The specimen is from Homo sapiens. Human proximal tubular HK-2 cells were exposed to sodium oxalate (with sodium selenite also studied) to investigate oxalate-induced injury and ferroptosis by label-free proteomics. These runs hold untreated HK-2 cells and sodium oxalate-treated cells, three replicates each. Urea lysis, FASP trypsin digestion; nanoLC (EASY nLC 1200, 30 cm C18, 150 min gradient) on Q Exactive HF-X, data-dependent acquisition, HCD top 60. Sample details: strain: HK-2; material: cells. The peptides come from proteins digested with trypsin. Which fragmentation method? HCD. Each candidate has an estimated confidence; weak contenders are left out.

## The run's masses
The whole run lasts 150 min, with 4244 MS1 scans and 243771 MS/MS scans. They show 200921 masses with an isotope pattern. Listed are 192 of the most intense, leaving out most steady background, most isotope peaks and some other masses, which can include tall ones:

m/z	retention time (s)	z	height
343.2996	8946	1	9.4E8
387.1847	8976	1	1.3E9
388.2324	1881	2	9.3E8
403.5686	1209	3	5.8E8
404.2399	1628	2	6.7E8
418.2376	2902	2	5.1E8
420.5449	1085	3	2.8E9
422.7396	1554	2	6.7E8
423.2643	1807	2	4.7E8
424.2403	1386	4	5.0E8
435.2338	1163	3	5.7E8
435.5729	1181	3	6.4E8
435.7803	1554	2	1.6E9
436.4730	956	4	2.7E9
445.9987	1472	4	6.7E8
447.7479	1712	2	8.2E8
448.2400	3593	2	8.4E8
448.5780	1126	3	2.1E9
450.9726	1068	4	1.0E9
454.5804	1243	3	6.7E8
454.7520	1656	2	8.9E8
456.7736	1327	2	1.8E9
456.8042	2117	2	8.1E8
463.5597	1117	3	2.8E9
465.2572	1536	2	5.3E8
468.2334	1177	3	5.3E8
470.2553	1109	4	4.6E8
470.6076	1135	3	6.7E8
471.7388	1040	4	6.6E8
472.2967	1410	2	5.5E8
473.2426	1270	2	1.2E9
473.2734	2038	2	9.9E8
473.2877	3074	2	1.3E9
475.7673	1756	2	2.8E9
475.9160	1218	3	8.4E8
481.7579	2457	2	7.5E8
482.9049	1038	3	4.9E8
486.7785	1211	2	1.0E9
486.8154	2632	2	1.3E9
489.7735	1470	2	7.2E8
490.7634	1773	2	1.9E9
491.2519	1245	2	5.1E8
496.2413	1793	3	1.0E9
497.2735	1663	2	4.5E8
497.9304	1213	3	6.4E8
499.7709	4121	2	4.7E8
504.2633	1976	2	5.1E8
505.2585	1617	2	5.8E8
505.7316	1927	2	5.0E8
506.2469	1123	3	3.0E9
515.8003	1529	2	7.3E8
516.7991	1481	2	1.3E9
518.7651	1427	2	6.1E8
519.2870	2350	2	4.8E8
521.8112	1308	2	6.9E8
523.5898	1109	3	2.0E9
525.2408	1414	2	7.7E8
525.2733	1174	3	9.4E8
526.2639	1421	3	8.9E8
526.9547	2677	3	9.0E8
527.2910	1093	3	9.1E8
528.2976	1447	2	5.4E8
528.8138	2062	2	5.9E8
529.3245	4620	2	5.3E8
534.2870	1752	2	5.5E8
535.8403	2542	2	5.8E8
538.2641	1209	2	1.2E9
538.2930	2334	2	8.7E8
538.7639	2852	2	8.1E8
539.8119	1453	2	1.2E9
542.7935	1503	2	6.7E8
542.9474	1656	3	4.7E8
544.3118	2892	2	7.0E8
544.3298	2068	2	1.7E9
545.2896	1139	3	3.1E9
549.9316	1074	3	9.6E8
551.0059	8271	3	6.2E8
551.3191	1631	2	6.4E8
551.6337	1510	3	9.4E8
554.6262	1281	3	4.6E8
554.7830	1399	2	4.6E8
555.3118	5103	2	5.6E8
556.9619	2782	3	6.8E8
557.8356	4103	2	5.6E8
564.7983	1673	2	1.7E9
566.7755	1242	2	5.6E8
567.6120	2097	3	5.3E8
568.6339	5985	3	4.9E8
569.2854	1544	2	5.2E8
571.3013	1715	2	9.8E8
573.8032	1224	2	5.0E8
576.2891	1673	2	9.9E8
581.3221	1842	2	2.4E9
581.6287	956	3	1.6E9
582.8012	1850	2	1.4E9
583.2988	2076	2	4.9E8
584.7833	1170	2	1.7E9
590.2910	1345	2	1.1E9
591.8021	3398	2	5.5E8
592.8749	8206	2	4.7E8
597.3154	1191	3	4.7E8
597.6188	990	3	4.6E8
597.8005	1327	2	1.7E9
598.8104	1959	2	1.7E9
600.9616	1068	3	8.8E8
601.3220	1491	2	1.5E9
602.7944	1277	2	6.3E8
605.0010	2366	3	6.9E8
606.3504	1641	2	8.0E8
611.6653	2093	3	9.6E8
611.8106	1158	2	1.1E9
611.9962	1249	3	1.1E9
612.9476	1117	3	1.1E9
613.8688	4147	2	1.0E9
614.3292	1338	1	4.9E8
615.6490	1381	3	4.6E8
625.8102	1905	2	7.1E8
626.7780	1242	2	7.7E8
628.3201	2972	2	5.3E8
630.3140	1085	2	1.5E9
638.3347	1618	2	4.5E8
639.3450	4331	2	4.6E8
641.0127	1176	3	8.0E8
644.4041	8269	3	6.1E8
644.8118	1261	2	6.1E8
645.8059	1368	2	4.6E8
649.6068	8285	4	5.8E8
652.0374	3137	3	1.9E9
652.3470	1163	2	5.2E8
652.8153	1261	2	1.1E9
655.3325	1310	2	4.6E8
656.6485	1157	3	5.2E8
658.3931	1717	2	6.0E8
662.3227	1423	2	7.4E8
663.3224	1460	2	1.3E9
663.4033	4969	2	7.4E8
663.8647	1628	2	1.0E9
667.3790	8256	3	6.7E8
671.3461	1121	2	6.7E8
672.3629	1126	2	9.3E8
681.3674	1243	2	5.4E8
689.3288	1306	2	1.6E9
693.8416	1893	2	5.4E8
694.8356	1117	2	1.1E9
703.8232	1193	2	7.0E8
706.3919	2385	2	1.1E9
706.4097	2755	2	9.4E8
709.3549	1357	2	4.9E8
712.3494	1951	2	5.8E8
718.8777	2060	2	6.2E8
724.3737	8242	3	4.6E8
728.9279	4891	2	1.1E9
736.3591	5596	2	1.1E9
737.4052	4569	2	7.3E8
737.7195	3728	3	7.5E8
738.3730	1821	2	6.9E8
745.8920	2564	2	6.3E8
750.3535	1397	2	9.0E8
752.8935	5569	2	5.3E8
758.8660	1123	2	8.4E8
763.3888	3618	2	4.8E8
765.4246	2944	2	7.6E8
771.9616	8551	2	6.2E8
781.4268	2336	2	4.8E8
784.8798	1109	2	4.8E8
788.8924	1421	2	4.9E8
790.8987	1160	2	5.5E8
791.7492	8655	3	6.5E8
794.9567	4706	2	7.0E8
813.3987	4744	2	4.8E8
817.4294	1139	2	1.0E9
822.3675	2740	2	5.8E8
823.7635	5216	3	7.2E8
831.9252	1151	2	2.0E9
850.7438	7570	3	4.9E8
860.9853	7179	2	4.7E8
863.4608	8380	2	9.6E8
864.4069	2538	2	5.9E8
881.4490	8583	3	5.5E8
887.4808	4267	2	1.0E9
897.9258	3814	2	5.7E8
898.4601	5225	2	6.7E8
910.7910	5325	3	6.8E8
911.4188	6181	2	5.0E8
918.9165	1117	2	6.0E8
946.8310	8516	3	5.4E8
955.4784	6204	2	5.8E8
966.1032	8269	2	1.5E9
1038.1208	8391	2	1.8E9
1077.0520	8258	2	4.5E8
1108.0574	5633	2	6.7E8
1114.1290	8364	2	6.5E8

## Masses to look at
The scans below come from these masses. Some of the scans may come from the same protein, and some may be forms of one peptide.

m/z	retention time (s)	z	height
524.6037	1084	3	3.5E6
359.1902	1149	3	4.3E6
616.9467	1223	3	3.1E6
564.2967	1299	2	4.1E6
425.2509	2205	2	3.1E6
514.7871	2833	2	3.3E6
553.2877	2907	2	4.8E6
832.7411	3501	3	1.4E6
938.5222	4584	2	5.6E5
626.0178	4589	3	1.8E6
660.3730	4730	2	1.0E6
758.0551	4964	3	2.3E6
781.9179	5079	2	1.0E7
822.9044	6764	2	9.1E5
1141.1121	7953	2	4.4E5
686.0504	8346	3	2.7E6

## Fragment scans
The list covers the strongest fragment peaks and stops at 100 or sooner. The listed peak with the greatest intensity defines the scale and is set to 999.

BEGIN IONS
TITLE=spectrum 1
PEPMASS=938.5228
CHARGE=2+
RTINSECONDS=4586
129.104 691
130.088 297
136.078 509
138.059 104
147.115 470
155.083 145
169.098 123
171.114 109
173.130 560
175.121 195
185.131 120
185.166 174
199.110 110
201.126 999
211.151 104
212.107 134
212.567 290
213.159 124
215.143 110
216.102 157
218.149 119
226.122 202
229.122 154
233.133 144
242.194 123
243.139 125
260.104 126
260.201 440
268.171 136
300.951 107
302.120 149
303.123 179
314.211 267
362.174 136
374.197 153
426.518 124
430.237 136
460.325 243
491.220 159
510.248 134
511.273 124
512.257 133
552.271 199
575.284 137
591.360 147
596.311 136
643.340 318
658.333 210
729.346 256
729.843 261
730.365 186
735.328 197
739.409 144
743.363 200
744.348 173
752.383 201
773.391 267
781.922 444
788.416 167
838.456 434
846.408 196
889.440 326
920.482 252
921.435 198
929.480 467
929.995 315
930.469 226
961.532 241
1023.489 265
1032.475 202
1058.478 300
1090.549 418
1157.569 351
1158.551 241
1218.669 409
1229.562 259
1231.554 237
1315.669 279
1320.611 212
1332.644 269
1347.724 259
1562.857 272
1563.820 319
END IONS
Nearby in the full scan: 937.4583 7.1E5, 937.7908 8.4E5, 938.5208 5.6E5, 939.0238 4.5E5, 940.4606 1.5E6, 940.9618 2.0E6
Best hit: SLLSQEKEELQMSLLK
Probability correct: 0.99
Other candidates: -
Protein: Thyroid receptor-interacting protein 11 (TRIP11, Q15643)
Explained peaks: 129.104 y1-H2O, 130.088 y1-NH3, 147.115 y1, 173.130 a2, 201.126 b2, 260.201 y2, 314.211 b3, 460.325 y4, 591.360 y5, 643.340 b11++, 658.333 b6, 743.363 b13-H2O++, 752.383 b13++, 773.391 y13-NH3++, 781.922 y13++, 838.456 y14++, 929.995 prec-NH3++, 961.532 y8, 1218.669 y10, 1347.724 y11, 1562.857 y13

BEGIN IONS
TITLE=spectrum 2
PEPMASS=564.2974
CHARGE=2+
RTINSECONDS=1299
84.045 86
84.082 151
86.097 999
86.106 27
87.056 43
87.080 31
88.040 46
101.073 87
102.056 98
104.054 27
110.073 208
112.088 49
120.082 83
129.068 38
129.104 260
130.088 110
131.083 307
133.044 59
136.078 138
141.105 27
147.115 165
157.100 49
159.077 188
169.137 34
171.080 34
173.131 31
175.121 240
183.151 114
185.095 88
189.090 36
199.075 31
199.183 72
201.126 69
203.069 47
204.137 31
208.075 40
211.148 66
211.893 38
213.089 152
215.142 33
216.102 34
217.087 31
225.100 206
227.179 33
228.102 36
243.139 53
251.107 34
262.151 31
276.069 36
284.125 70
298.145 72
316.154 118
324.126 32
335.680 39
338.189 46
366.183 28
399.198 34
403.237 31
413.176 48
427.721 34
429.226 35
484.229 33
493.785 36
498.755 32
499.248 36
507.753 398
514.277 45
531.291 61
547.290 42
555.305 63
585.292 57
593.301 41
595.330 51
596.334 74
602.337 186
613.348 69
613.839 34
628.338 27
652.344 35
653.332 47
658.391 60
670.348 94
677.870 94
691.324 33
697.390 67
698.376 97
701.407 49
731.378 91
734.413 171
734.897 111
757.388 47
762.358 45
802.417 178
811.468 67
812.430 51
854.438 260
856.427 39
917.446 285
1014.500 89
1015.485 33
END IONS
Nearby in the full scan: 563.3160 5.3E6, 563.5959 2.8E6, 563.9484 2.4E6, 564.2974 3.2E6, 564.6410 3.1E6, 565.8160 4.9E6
Best hit: LPDAEAQLDR
Probability correct: 0.99
Other candidates: -
Protein: Transmembrane protein 128 (TMEM128, Q5BJH2)
Explained peaks: 84.045 Imm-E-H2O, 86.097 Imm-L/I, 88.040 Imm-D, 101.073 Imm-Q, 102.056 Imm-E, 112.088 Imm-R-NH3, 175.121 y1, 183.151 a2, 211.148 b2, 403.237 y3, 498.755 y9-H2O++, 507.753 y9++, 514.277 y4-NH3, 531.291 y4, 602.337 y5, 731.378 y6, 802.417 y7, 917.446 y8, 1014.500 y9

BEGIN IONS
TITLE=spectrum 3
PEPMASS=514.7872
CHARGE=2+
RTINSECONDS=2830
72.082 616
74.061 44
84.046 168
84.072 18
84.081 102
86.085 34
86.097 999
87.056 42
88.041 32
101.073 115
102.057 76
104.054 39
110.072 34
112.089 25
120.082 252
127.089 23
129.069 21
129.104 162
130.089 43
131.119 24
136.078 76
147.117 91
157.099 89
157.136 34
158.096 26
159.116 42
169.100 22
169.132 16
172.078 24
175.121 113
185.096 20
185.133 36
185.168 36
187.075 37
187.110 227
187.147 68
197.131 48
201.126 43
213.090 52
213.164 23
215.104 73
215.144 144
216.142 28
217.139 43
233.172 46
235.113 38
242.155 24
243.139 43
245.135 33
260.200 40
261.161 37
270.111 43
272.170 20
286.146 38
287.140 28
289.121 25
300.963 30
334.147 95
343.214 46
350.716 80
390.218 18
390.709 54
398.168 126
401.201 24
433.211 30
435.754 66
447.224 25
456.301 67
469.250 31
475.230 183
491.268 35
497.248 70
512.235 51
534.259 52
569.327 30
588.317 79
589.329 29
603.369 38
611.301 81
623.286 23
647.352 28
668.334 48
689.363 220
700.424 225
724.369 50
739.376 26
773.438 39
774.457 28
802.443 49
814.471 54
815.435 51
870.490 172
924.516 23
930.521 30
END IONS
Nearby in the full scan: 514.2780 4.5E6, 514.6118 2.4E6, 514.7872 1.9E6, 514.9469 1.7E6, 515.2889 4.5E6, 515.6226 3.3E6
Best hit: DVNPFLAPR
Probability correct: 0.95
Other candidates: -
Protein: Thyroid receptor-interacting protein 11 (TRIP11, Q15643)
Explained peaks: 72.082 Imm-V, 86.097 Imm-L/I, 87.056 Imm-N, 88.041 a1, 112.089 Imm-R-NH3, 120.082 Imm-F, 157.136 internal LA-CO, 158.096 y1-NH3, 169.100 internal AP, 175.121 y1, 185.133 internal LA, 187.110 a2, 215.104 b2, 261.161 internal FL, 343.214 y3, 350.716 y6++, 456.301 y4, 603.369 y5, 700.424 y6, 814.471 y7

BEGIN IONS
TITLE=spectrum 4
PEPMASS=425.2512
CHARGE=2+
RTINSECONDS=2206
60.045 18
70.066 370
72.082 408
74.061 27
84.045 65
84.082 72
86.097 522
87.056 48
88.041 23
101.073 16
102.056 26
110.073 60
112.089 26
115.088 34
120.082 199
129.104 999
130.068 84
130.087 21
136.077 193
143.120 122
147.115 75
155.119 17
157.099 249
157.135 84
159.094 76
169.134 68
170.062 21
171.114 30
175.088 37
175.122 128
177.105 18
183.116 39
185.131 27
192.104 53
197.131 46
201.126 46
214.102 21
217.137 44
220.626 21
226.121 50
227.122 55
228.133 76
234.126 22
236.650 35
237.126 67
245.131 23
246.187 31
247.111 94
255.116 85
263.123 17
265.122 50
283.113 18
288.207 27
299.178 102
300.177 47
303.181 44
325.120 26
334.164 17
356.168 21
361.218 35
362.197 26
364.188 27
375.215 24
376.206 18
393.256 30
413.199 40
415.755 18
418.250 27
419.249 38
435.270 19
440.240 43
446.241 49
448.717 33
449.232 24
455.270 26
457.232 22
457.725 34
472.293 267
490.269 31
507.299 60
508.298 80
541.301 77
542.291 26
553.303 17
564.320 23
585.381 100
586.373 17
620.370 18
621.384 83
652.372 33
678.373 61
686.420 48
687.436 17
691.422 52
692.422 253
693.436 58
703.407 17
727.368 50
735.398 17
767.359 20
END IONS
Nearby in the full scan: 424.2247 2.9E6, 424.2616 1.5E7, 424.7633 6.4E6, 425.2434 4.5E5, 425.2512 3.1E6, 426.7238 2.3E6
Best hit: YTLPSLR
Probability correct: 0.50
Other candidates: -
Protein: Protein flightless-1 homolog (FLII, Q13045), if the peptide is right
Explained peaks: 60.045 Imm-S, 70.066 Imm-P, 74.061 Imm-T, 86.097 Imm-L/I, 112.089 Imm-R-NH3, 136.077 Imm-Y, 175.122 y1, 228.133 y4-NH3++, 236.650 y4++, 237.126 a2, 247.111 b2-H2O, 265.122 b2, 288.207 y2, 455.270 y4-NH3, 472.293 y4, 585.381 y5, 686.420 y6

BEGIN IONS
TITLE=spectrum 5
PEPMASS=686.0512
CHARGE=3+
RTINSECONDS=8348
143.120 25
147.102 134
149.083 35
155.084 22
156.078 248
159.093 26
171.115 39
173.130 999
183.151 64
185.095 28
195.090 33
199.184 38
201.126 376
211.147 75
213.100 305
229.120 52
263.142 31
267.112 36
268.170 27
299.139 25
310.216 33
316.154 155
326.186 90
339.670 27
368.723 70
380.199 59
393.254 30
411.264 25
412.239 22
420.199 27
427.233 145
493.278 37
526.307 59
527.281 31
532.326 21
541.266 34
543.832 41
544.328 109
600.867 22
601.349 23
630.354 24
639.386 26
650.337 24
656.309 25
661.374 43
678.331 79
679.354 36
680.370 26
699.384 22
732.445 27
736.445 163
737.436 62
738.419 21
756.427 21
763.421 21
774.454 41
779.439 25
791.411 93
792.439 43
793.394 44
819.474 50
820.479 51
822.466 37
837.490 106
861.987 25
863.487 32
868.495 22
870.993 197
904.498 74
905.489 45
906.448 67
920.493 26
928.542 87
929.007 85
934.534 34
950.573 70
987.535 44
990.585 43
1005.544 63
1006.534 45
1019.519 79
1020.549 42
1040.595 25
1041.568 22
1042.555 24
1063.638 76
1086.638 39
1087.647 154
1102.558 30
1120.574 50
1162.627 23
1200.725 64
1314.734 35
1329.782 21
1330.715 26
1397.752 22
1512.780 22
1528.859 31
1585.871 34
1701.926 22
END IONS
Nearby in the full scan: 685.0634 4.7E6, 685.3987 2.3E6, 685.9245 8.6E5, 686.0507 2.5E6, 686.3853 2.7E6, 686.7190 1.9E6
Best hit: SLDPSNLEHLITPLVTIGH
Probability correct: 0.99
Other candidates: -
Protein: Sister chromatid cohesion protein PDS5 homolog B (PDS5B, Q9NTI5)
Explained peaks: 143.120 internal IG-CO, 156.078 y1, 171.115 internal IG, 173.130 a2, 183.151 internal PL-CO, 185.095 internal PS, 195.090 y2-H2O, 201.126 b2, 211.147 internal PL, 213.100 y2, 229.120 internal LD, 267.112 internal EH, 299.139 internal PSN, 310.216 internal PLV, 316.154 b3, 326.186 y3, 368.723 y7++, 380.199 internal LEH, 411.264 internal TPLV, 427.233 y4, 493.278 internal LEHL, 526.307 y5, 532.326 y10++, 541.266 internal PSNLE, 600.867 y11++, 639.386 y6, 678.331 internal PSNLEH, 680.370 prec-NH3+++, 736.445 y7, 819.474 y8-H2O, 820.479 y8-H2O iso1, 822.466 y15++, 837.490 y8, 861.987 y16-H2O++, 870.993 y16++, 950.573 y9, 1200.725 y11, 1329.782 y12

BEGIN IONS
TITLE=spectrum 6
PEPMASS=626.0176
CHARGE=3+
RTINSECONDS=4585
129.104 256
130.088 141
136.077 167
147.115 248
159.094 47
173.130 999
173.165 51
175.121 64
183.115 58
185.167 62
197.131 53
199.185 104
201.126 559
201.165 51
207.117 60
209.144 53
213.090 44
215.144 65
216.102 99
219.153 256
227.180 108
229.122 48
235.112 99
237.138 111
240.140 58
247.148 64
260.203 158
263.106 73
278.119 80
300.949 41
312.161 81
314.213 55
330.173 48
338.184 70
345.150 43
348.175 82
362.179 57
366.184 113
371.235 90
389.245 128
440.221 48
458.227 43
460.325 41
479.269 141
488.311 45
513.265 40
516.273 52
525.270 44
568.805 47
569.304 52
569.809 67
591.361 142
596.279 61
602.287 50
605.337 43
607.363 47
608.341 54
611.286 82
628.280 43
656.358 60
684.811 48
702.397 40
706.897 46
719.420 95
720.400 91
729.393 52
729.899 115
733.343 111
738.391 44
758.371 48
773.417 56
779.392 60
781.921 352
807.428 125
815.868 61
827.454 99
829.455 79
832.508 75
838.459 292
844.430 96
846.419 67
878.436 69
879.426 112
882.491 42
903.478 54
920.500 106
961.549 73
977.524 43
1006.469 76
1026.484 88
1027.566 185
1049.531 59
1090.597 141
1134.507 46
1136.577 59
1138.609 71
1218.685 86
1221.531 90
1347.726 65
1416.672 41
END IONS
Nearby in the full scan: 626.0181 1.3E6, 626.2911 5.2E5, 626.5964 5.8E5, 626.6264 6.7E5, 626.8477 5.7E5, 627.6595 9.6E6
Same neutral mass as scan 1, in a different charge state and at about the same time. Shared peaks include scan 1's y2, y4, y5, y8, y10, y11, y13++ and y14++.
Best hit: SLLSQEKEELQMSLLK
Probability correct: 0.99
Other candidates: -
Protein: Thyroid receptor-interacting protein 11 (TRIP11, Q15643)
Explained peaks: 129.104 y1-H2O, 130.088 y1-NH3, 147.115 y1, 173.130 a2, 183.115 b2-H2O, 201.126 b2, 260.203 y2, 314.213 b3, 458.227 internal LSQE, 460.325 y4, 591.361 y5, 702.397 y6-NH3, 719.420 y6, 729.393 y12-H2O++, 729.899 y12-NH3++, 738.391 y12++, 773.417 y13-NH3++, 781.921 y13++, 829.455 y14-H2O++, 832.508 y7, 838.459 y14++, 961.549 y8, 1090.597 y9, 1218.685 y10, 1347.726 y11

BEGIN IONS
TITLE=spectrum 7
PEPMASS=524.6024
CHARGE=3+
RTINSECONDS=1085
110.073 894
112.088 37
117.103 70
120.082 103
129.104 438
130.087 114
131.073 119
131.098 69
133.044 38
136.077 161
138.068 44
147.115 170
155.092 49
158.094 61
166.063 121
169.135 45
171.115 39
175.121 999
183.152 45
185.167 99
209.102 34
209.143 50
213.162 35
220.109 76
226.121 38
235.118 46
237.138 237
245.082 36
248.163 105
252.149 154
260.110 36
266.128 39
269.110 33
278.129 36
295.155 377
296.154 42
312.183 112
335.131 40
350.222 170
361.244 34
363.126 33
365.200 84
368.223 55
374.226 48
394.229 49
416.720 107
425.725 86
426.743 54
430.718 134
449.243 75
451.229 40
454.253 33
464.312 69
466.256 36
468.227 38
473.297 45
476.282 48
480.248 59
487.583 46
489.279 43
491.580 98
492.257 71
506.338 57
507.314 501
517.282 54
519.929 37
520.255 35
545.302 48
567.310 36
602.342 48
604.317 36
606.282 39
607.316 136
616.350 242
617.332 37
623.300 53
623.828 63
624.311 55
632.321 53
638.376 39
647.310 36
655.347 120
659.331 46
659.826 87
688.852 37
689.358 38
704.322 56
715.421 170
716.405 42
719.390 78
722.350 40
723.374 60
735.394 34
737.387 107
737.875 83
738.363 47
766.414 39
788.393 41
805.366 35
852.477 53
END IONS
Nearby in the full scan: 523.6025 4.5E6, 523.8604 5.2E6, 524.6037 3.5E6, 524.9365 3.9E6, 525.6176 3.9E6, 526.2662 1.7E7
Best hit: VHQLEDDKMDITK
Probability correct: 0.99
Other candidates: -
Protein: Thyroid receptor-interacting protein 11 (TRIP11, Q15643)
Explained peaks: 110.073 Imm-H, 129.104 y1-H2O, 130.087 y1-NH3, 147.115 y1, 209.143 a2, 237.138 b2, 248.163 y2, 295.155 b5-H2O++, 361.244 y3, 365.200 b3, 416.720 y7-H2O++, 425.725 y7++, 476.282 y4, 491.580 y12+++, 606.282 b10++, 607.316 b5, 659.331 y11-H2O++, 659.826 y11-NH3++, 704.322 b12-H2O++, 722.350 b6, 735.394 y6

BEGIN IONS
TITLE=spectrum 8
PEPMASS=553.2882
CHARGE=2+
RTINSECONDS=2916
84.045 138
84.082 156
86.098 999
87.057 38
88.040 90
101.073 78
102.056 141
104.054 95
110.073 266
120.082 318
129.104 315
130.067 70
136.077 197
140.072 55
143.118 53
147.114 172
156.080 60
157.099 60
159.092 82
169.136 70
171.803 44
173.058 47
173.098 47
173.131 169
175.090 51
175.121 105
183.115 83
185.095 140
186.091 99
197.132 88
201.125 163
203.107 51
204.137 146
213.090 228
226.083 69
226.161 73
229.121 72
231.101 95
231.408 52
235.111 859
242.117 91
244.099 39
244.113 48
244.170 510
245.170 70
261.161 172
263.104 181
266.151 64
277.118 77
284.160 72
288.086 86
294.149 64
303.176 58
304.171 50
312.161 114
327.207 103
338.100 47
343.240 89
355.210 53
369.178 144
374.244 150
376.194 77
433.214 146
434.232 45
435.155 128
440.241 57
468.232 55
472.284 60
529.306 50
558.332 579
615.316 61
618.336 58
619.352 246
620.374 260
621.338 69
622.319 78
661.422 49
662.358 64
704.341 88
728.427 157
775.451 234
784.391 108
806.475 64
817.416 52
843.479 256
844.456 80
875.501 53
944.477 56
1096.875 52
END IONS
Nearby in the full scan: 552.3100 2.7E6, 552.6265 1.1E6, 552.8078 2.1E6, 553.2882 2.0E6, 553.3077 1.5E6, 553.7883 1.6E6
Best hit: DFDGLPSGIGK
Probability correct: 0.99
Other candidates: -
Protein: Protein flightless-1 homolog (FLII, Q13045)
Explained peaks: 84.082 Imm-K-NH3, 86.098 Imm-L/I, 88.040 a1, 120.082 Imm-F, 129.104 y1-H2O, 147.114 y1, 204.137 y2, 235.111 a2, 242.117 internal PSG, 263.104 b2, 327.207 y7-H2O++, 374.244 y4, 433.214 internal FDGL, 435.155 b4, 558.332 y6, 728.427 y8

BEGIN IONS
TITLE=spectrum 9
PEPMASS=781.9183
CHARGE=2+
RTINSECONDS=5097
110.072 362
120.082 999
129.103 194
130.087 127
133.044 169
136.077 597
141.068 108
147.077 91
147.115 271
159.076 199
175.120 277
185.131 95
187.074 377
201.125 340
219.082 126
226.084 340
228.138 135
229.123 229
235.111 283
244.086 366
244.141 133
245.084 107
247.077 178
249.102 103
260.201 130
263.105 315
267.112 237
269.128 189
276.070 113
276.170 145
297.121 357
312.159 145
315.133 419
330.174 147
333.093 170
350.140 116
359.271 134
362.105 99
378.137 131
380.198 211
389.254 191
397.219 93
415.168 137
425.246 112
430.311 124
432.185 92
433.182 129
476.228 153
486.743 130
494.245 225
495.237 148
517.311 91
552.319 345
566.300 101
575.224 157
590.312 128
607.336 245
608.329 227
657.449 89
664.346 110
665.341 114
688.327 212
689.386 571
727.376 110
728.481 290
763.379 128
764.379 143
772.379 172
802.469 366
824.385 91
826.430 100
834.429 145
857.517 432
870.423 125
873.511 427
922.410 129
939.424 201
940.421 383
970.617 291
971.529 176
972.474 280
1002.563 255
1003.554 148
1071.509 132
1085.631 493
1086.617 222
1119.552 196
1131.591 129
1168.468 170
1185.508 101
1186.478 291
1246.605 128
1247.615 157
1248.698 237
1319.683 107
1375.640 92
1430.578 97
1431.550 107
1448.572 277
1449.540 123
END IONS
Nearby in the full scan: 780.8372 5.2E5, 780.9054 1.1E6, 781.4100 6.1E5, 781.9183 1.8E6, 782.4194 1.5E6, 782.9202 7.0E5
Best hit: ENAYDLEANLAVLK
Probability correct: 0.90
Other candidates: -
Protein: Eukaryotic translation initiation factor 3 subunit K (EIF3K, Q9UBQ5)
Explained peaks: 129.103 y1-H2O, 130.087 y1-NH3, 136.077 Imm-Y, 147.115 y1, 226.084 b2-H2O, 260.201 y2, 297.121 b3-H2O, 315.133 b3, 359.271 y3, 430.311 y4, 728.481 y7, 857.517 y8, 1085.631 y10, 1248.698 y11

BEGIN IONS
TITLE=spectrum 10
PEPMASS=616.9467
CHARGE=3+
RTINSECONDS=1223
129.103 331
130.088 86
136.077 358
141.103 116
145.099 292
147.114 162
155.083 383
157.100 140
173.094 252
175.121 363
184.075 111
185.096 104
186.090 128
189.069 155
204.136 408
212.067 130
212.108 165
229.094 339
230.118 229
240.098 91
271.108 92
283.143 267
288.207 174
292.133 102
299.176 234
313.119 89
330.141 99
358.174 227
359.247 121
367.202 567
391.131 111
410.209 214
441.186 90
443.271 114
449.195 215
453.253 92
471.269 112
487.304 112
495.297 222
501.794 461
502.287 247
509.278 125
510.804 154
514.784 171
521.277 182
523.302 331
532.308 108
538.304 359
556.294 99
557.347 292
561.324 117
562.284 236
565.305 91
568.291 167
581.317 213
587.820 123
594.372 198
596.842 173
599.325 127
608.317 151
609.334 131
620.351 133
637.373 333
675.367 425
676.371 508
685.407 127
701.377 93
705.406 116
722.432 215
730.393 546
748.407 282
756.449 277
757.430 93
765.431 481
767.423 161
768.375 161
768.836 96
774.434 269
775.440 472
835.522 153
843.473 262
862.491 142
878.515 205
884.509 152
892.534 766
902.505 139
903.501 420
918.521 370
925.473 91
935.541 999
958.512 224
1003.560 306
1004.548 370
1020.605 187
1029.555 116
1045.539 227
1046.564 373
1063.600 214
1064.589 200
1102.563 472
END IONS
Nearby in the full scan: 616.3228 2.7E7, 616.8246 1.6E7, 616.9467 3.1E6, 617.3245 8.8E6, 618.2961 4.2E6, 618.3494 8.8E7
Best hit: SPESMDNYSHFHELR
Probability correct: 0.25
Other candidates: -
Protein: Ankycorbin (RAI14, Q9P0K7), if the peptide is right
Explained peaks: 136.077 Imm-Y, 157.100 a2, 175.121 y1, 288.207 y2, 701.377 y5, 925.473 y7

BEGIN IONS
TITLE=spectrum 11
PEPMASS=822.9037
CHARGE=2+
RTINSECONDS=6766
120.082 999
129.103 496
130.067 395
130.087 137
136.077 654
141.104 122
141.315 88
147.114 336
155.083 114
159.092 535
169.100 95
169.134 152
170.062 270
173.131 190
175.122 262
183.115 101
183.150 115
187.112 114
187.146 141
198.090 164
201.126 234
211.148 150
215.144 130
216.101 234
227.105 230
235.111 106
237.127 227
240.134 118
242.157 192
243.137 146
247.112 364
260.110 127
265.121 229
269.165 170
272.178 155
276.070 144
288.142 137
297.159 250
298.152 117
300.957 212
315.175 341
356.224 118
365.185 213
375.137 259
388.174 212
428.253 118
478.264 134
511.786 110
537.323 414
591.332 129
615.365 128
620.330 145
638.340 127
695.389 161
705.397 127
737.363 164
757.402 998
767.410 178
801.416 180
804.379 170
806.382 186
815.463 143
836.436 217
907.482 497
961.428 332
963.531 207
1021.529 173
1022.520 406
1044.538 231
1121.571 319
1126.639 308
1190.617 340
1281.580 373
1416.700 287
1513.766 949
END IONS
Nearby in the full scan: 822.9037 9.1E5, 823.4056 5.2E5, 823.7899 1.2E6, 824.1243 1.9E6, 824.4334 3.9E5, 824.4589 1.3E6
Best hit: YTVC(cam)DVAMNIIMSK
Probability correct: 0.99
Other candidates: -
Protein: Sister chromatid cohesion protein PDS5 homolog B (PDS5B, Q9NTI5)
Explained peaks: 129.103 y1-H2O, 130.087 y1-NH3, 136.077 Imm-Y, 147.114 y1, 237.127 a2, 247.112 b2-H2O, 265.121 b2, 365.185 y3, 375.137 internal VC(cam)D, 478.264 y4, 705.397 y6, 836.436 y7, 907.482 y8, 1121.571 y10, 1281.580 y11

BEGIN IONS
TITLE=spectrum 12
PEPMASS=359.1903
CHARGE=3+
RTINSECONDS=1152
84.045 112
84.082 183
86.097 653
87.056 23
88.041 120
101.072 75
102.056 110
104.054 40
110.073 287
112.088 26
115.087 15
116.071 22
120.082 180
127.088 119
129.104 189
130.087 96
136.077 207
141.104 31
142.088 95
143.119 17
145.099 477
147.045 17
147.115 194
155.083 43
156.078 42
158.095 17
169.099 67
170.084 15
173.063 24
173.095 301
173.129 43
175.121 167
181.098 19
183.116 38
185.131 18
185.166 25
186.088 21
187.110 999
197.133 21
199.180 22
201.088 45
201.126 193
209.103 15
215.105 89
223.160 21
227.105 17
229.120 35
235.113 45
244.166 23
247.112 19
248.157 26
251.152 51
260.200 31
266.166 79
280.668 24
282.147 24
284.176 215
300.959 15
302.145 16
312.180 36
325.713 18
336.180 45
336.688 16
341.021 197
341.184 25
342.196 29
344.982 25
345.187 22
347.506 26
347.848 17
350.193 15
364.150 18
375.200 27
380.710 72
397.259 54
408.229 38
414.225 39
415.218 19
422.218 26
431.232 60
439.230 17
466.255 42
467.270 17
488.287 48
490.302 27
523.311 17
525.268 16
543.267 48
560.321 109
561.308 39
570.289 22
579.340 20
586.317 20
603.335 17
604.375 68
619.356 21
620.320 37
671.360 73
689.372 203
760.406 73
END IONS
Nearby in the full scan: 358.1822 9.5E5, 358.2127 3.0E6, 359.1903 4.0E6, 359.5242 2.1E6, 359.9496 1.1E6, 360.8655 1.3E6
Best hit: DVTAEYIHK
Probability correct: 0.99
Other candidates: -
Protein: Ankycorbin (RAI14, Q9P0K7)
Explained peaks: 84.045 Imm-E-H2O, 84.082 Imm-K-NH3, 86.097 Imm-L/I, 88.041 a1, 102.056 Imm-E, 110.073 Imm-H, 129.104 y1-H2O, 130.087 y1-NH3, 136.077 Imm-Y, 145.099 internal TA-CO, 147.115 y1, 155.083 internal TA-H2O, 173.095 internal TA, 173.129 internal VT-CO, 183.116 internal VT-H2O, 187.110 a2, 201.088 internal AE, 201.126 internal VT, 215.105 b2, 223.160 internal IH-CO, 251.152 internal IH, 266.166 y2-H2O, 280.668 y4++, 284.176 y2, 336.180 y5-H2O++, 345.187 y5++, 380.710 y6++, 397.259 y3, 422.218 y7-H2O++, 431.232 y7++, 560.321 y4, 671.360 y5-H2O, 689.372 y5, 760.406 y6

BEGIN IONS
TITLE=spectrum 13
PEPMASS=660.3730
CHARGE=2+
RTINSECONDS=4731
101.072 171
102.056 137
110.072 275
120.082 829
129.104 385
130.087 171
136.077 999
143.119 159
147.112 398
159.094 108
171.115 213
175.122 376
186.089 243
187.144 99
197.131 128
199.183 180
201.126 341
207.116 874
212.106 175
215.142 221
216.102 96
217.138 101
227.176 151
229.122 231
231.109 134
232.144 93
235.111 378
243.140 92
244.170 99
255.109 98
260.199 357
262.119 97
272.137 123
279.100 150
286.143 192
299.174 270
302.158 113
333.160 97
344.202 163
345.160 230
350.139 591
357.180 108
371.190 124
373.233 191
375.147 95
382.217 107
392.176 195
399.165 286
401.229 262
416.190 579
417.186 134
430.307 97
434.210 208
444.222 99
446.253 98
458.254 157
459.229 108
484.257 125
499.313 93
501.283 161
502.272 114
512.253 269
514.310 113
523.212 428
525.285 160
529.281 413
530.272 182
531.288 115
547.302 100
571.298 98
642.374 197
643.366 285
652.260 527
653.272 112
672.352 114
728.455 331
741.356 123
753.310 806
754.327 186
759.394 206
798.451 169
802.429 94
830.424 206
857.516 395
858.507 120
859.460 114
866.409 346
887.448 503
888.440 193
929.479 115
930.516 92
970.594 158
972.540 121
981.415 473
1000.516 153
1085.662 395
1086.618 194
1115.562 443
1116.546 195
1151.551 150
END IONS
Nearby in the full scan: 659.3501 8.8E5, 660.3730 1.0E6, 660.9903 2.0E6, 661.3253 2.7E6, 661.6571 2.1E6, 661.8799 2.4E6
Compared with scan 9, the neutral mass is about 243.09 Da lighter. The peaks in common include that scan's y1, y2, y4 and y8.
Best hit: AYDLEANLAVLK
Probability correct: 0.99
Other candidates: -
Protein: Eukaryotic translation initiation factor 3 subunit K (EIF3K, Q9UBQ5)
Explained peaks: 102.056 Imm-E, 129.104 y1-H2O, 130.087 y1-NH3, 136.077 Imm-Y, 147.112 y1, 207.116 a2, 235.111 b2, 260.199 y2, 299.174 internal ANL, 350.139 b3, 430.307 y4, 728.455 y7, 857.516 y8, 970.594 y9

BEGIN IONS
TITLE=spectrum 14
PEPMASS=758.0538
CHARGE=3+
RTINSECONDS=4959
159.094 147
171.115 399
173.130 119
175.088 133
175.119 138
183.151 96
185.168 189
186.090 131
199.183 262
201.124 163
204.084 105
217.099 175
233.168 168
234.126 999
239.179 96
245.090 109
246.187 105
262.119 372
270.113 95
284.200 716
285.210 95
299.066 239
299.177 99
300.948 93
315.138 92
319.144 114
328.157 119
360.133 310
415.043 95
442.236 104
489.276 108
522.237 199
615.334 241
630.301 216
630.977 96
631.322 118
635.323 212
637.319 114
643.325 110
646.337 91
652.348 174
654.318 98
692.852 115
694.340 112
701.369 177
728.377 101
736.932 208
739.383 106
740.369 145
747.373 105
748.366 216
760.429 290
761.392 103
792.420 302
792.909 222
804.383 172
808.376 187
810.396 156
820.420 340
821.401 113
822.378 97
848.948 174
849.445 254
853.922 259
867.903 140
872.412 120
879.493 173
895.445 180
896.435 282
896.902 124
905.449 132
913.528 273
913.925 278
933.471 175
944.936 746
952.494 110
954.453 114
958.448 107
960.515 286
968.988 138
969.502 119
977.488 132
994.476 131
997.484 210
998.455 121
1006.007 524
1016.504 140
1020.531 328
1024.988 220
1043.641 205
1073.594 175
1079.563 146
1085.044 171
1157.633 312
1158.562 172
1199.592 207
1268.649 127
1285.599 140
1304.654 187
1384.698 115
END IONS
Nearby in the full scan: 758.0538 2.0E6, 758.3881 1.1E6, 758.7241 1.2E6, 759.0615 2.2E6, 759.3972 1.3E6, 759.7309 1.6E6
Best hit: NFGQELAQVQHSIGQLC(cam)NTK
Probability correct: 0.90
Other candidates: -
Protein: Thyroid receptor-interacting protein 11 (TRIP11, Q15643)
Explained peaks: 234.126 a2, 245.090 b2-NH3, 262.119 b2, 319.144 b3, 522.237 y4, 635.323 y5, 643.325 y11++, 692.852 y12++, 748.366 y13-NH3++, 810.396 b15-H2O++, 848.948 y15++, 849.445 y15++ iso1, 933.471 y8, 968.988 y17-NH3++, 977.488 y17++, 997.484 y18-NH3++, 1006.007 y18++, 1020.531 y9, 1384.698 y12

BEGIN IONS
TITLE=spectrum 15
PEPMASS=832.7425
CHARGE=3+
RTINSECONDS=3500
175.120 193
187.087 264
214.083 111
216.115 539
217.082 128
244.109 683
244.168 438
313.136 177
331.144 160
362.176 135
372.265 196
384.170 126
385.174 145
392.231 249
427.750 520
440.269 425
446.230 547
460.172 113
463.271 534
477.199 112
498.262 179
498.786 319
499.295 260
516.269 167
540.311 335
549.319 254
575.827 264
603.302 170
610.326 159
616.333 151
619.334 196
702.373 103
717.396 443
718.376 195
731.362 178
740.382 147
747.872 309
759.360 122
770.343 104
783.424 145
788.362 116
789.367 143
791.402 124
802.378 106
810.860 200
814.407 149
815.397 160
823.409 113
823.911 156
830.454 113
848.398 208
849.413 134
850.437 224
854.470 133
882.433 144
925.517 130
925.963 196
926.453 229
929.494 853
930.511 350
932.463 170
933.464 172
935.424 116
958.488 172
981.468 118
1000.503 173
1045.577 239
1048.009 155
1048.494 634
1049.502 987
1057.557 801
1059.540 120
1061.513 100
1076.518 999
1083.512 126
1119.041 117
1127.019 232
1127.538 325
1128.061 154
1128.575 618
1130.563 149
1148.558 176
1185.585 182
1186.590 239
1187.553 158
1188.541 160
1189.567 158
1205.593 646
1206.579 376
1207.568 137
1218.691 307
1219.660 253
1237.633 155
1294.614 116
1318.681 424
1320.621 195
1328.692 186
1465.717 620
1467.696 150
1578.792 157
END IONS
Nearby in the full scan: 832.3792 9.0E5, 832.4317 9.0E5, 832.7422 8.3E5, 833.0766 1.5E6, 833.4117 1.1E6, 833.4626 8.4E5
Best hit: GWSADESGQIFIC(cam)SQEESIKPK
Probability correct: 0.99
Other candidates: -
Protein: Eukaryotic translation initiation factor 3 subunit K (EIF3K, Q9UBQ5)
Explained peaks: 216.115 a2, 244.109 b2, 244.168 y2, 313.136 b3-H2O, 331.144 b3, 372.265 y3, 384.170 b4-H2O, 603.302 y10++, 830.454 y7, 925.963 y16++, 981.468 y17-H2O++, 1045.577 y9, 1048.009 y18++, 1083.512 y19++, 1127.019 b20++, 1187.553 y10-H2O, 1188.541 y10-NH3, 1205.593 y10, 1318.681 y11, 1465.717 y12, 1578.792 y13

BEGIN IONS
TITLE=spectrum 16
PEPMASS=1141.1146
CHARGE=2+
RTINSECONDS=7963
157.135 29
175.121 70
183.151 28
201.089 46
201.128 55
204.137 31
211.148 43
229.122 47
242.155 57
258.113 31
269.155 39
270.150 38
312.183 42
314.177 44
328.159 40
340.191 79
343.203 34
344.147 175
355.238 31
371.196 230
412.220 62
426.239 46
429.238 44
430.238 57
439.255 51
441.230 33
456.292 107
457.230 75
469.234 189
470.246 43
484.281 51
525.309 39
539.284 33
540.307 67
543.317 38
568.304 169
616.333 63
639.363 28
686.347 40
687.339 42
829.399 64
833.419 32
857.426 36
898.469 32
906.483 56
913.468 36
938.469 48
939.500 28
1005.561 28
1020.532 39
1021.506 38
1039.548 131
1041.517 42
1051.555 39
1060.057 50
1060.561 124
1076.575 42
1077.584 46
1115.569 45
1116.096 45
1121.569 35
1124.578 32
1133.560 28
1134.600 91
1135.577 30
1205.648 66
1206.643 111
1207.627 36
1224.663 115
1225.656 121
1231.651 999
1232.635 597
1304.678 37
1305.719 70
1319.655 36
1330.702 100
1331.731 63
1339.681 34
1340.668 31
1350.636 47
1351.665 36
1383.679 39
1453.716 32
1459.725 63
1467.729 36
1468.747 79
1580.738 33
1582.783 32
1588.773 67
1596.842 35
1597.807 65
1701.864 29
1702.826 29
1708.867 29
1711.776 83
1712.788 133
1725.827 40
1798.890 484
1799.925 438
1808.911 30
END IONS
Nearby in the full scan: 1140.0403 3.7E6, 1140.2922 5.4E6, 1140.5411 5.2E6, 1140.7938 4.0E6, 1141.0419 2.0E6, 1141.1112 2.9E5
Best hit: none found

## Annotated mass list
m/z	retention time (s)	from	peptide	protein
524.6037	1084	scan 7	VHQLEDDKMDITK	TRIP11
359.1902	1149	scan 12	DVTAEYIHK	RAI14
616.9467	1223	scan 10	SPESMDNYSHFHELR (only a guess)	RAI14, if the peptide is right
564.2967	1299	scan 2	LPDAEAQLDR	TMEM128
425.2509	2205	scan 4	YTLPSLR (uncertain)	FLII, if the peptide is right
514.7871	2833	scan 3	DVNPFLAPR	TRIP11
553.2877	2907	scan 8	DFDGLPSGIGK	FLII
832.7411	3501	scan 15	GWSADESGQIFIC(cam)SQEESIKPK	EIF3K
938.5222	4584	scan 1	SLLSQEKEELQMSLLK	TRIP11
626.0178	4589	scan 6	SLLSQEKEELQMSLLK	TRIP11
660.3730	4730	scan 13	AYDLEANLAVLK	EIF3K
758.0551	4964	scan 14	NFGQELAQVQHSIGQLC(cam)NTK	TRIP11
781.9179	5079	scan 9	ENAYDLEANLAVLK	EIF3K
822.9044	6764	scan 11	YTVC(cam)DVAMNIIMSK	PDS5B
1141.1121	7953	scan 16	unknown	-
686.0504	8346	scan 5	SLDPSNLEHLITPLVTIGH	PDS5B

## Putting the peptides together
- Scans 1, 3, 6, 7 and 14: 4 peptides of Thyroid receptor-interacting protein 11 (TRIP11, Q15643). These scans cover residues 432-447, 543-555, 1283-1302 and 1918-1926 of its 1979 residues.
- Scans 5 and 11: 2 peptides of Sister chromatid cohesion protein PDS5 homolog B (PDS5B, Q9NTI5). These scans cover residues 754-772 and 1066-1079 of its 1447 residues.
- Scans 9, 13 and 15: 3 peptides of Eukaryotic translation initiation factor 3 subunit K (EIF3K, Q9UBQ5). These scans cover residues 39-52 and 178-199 of its 218 residues.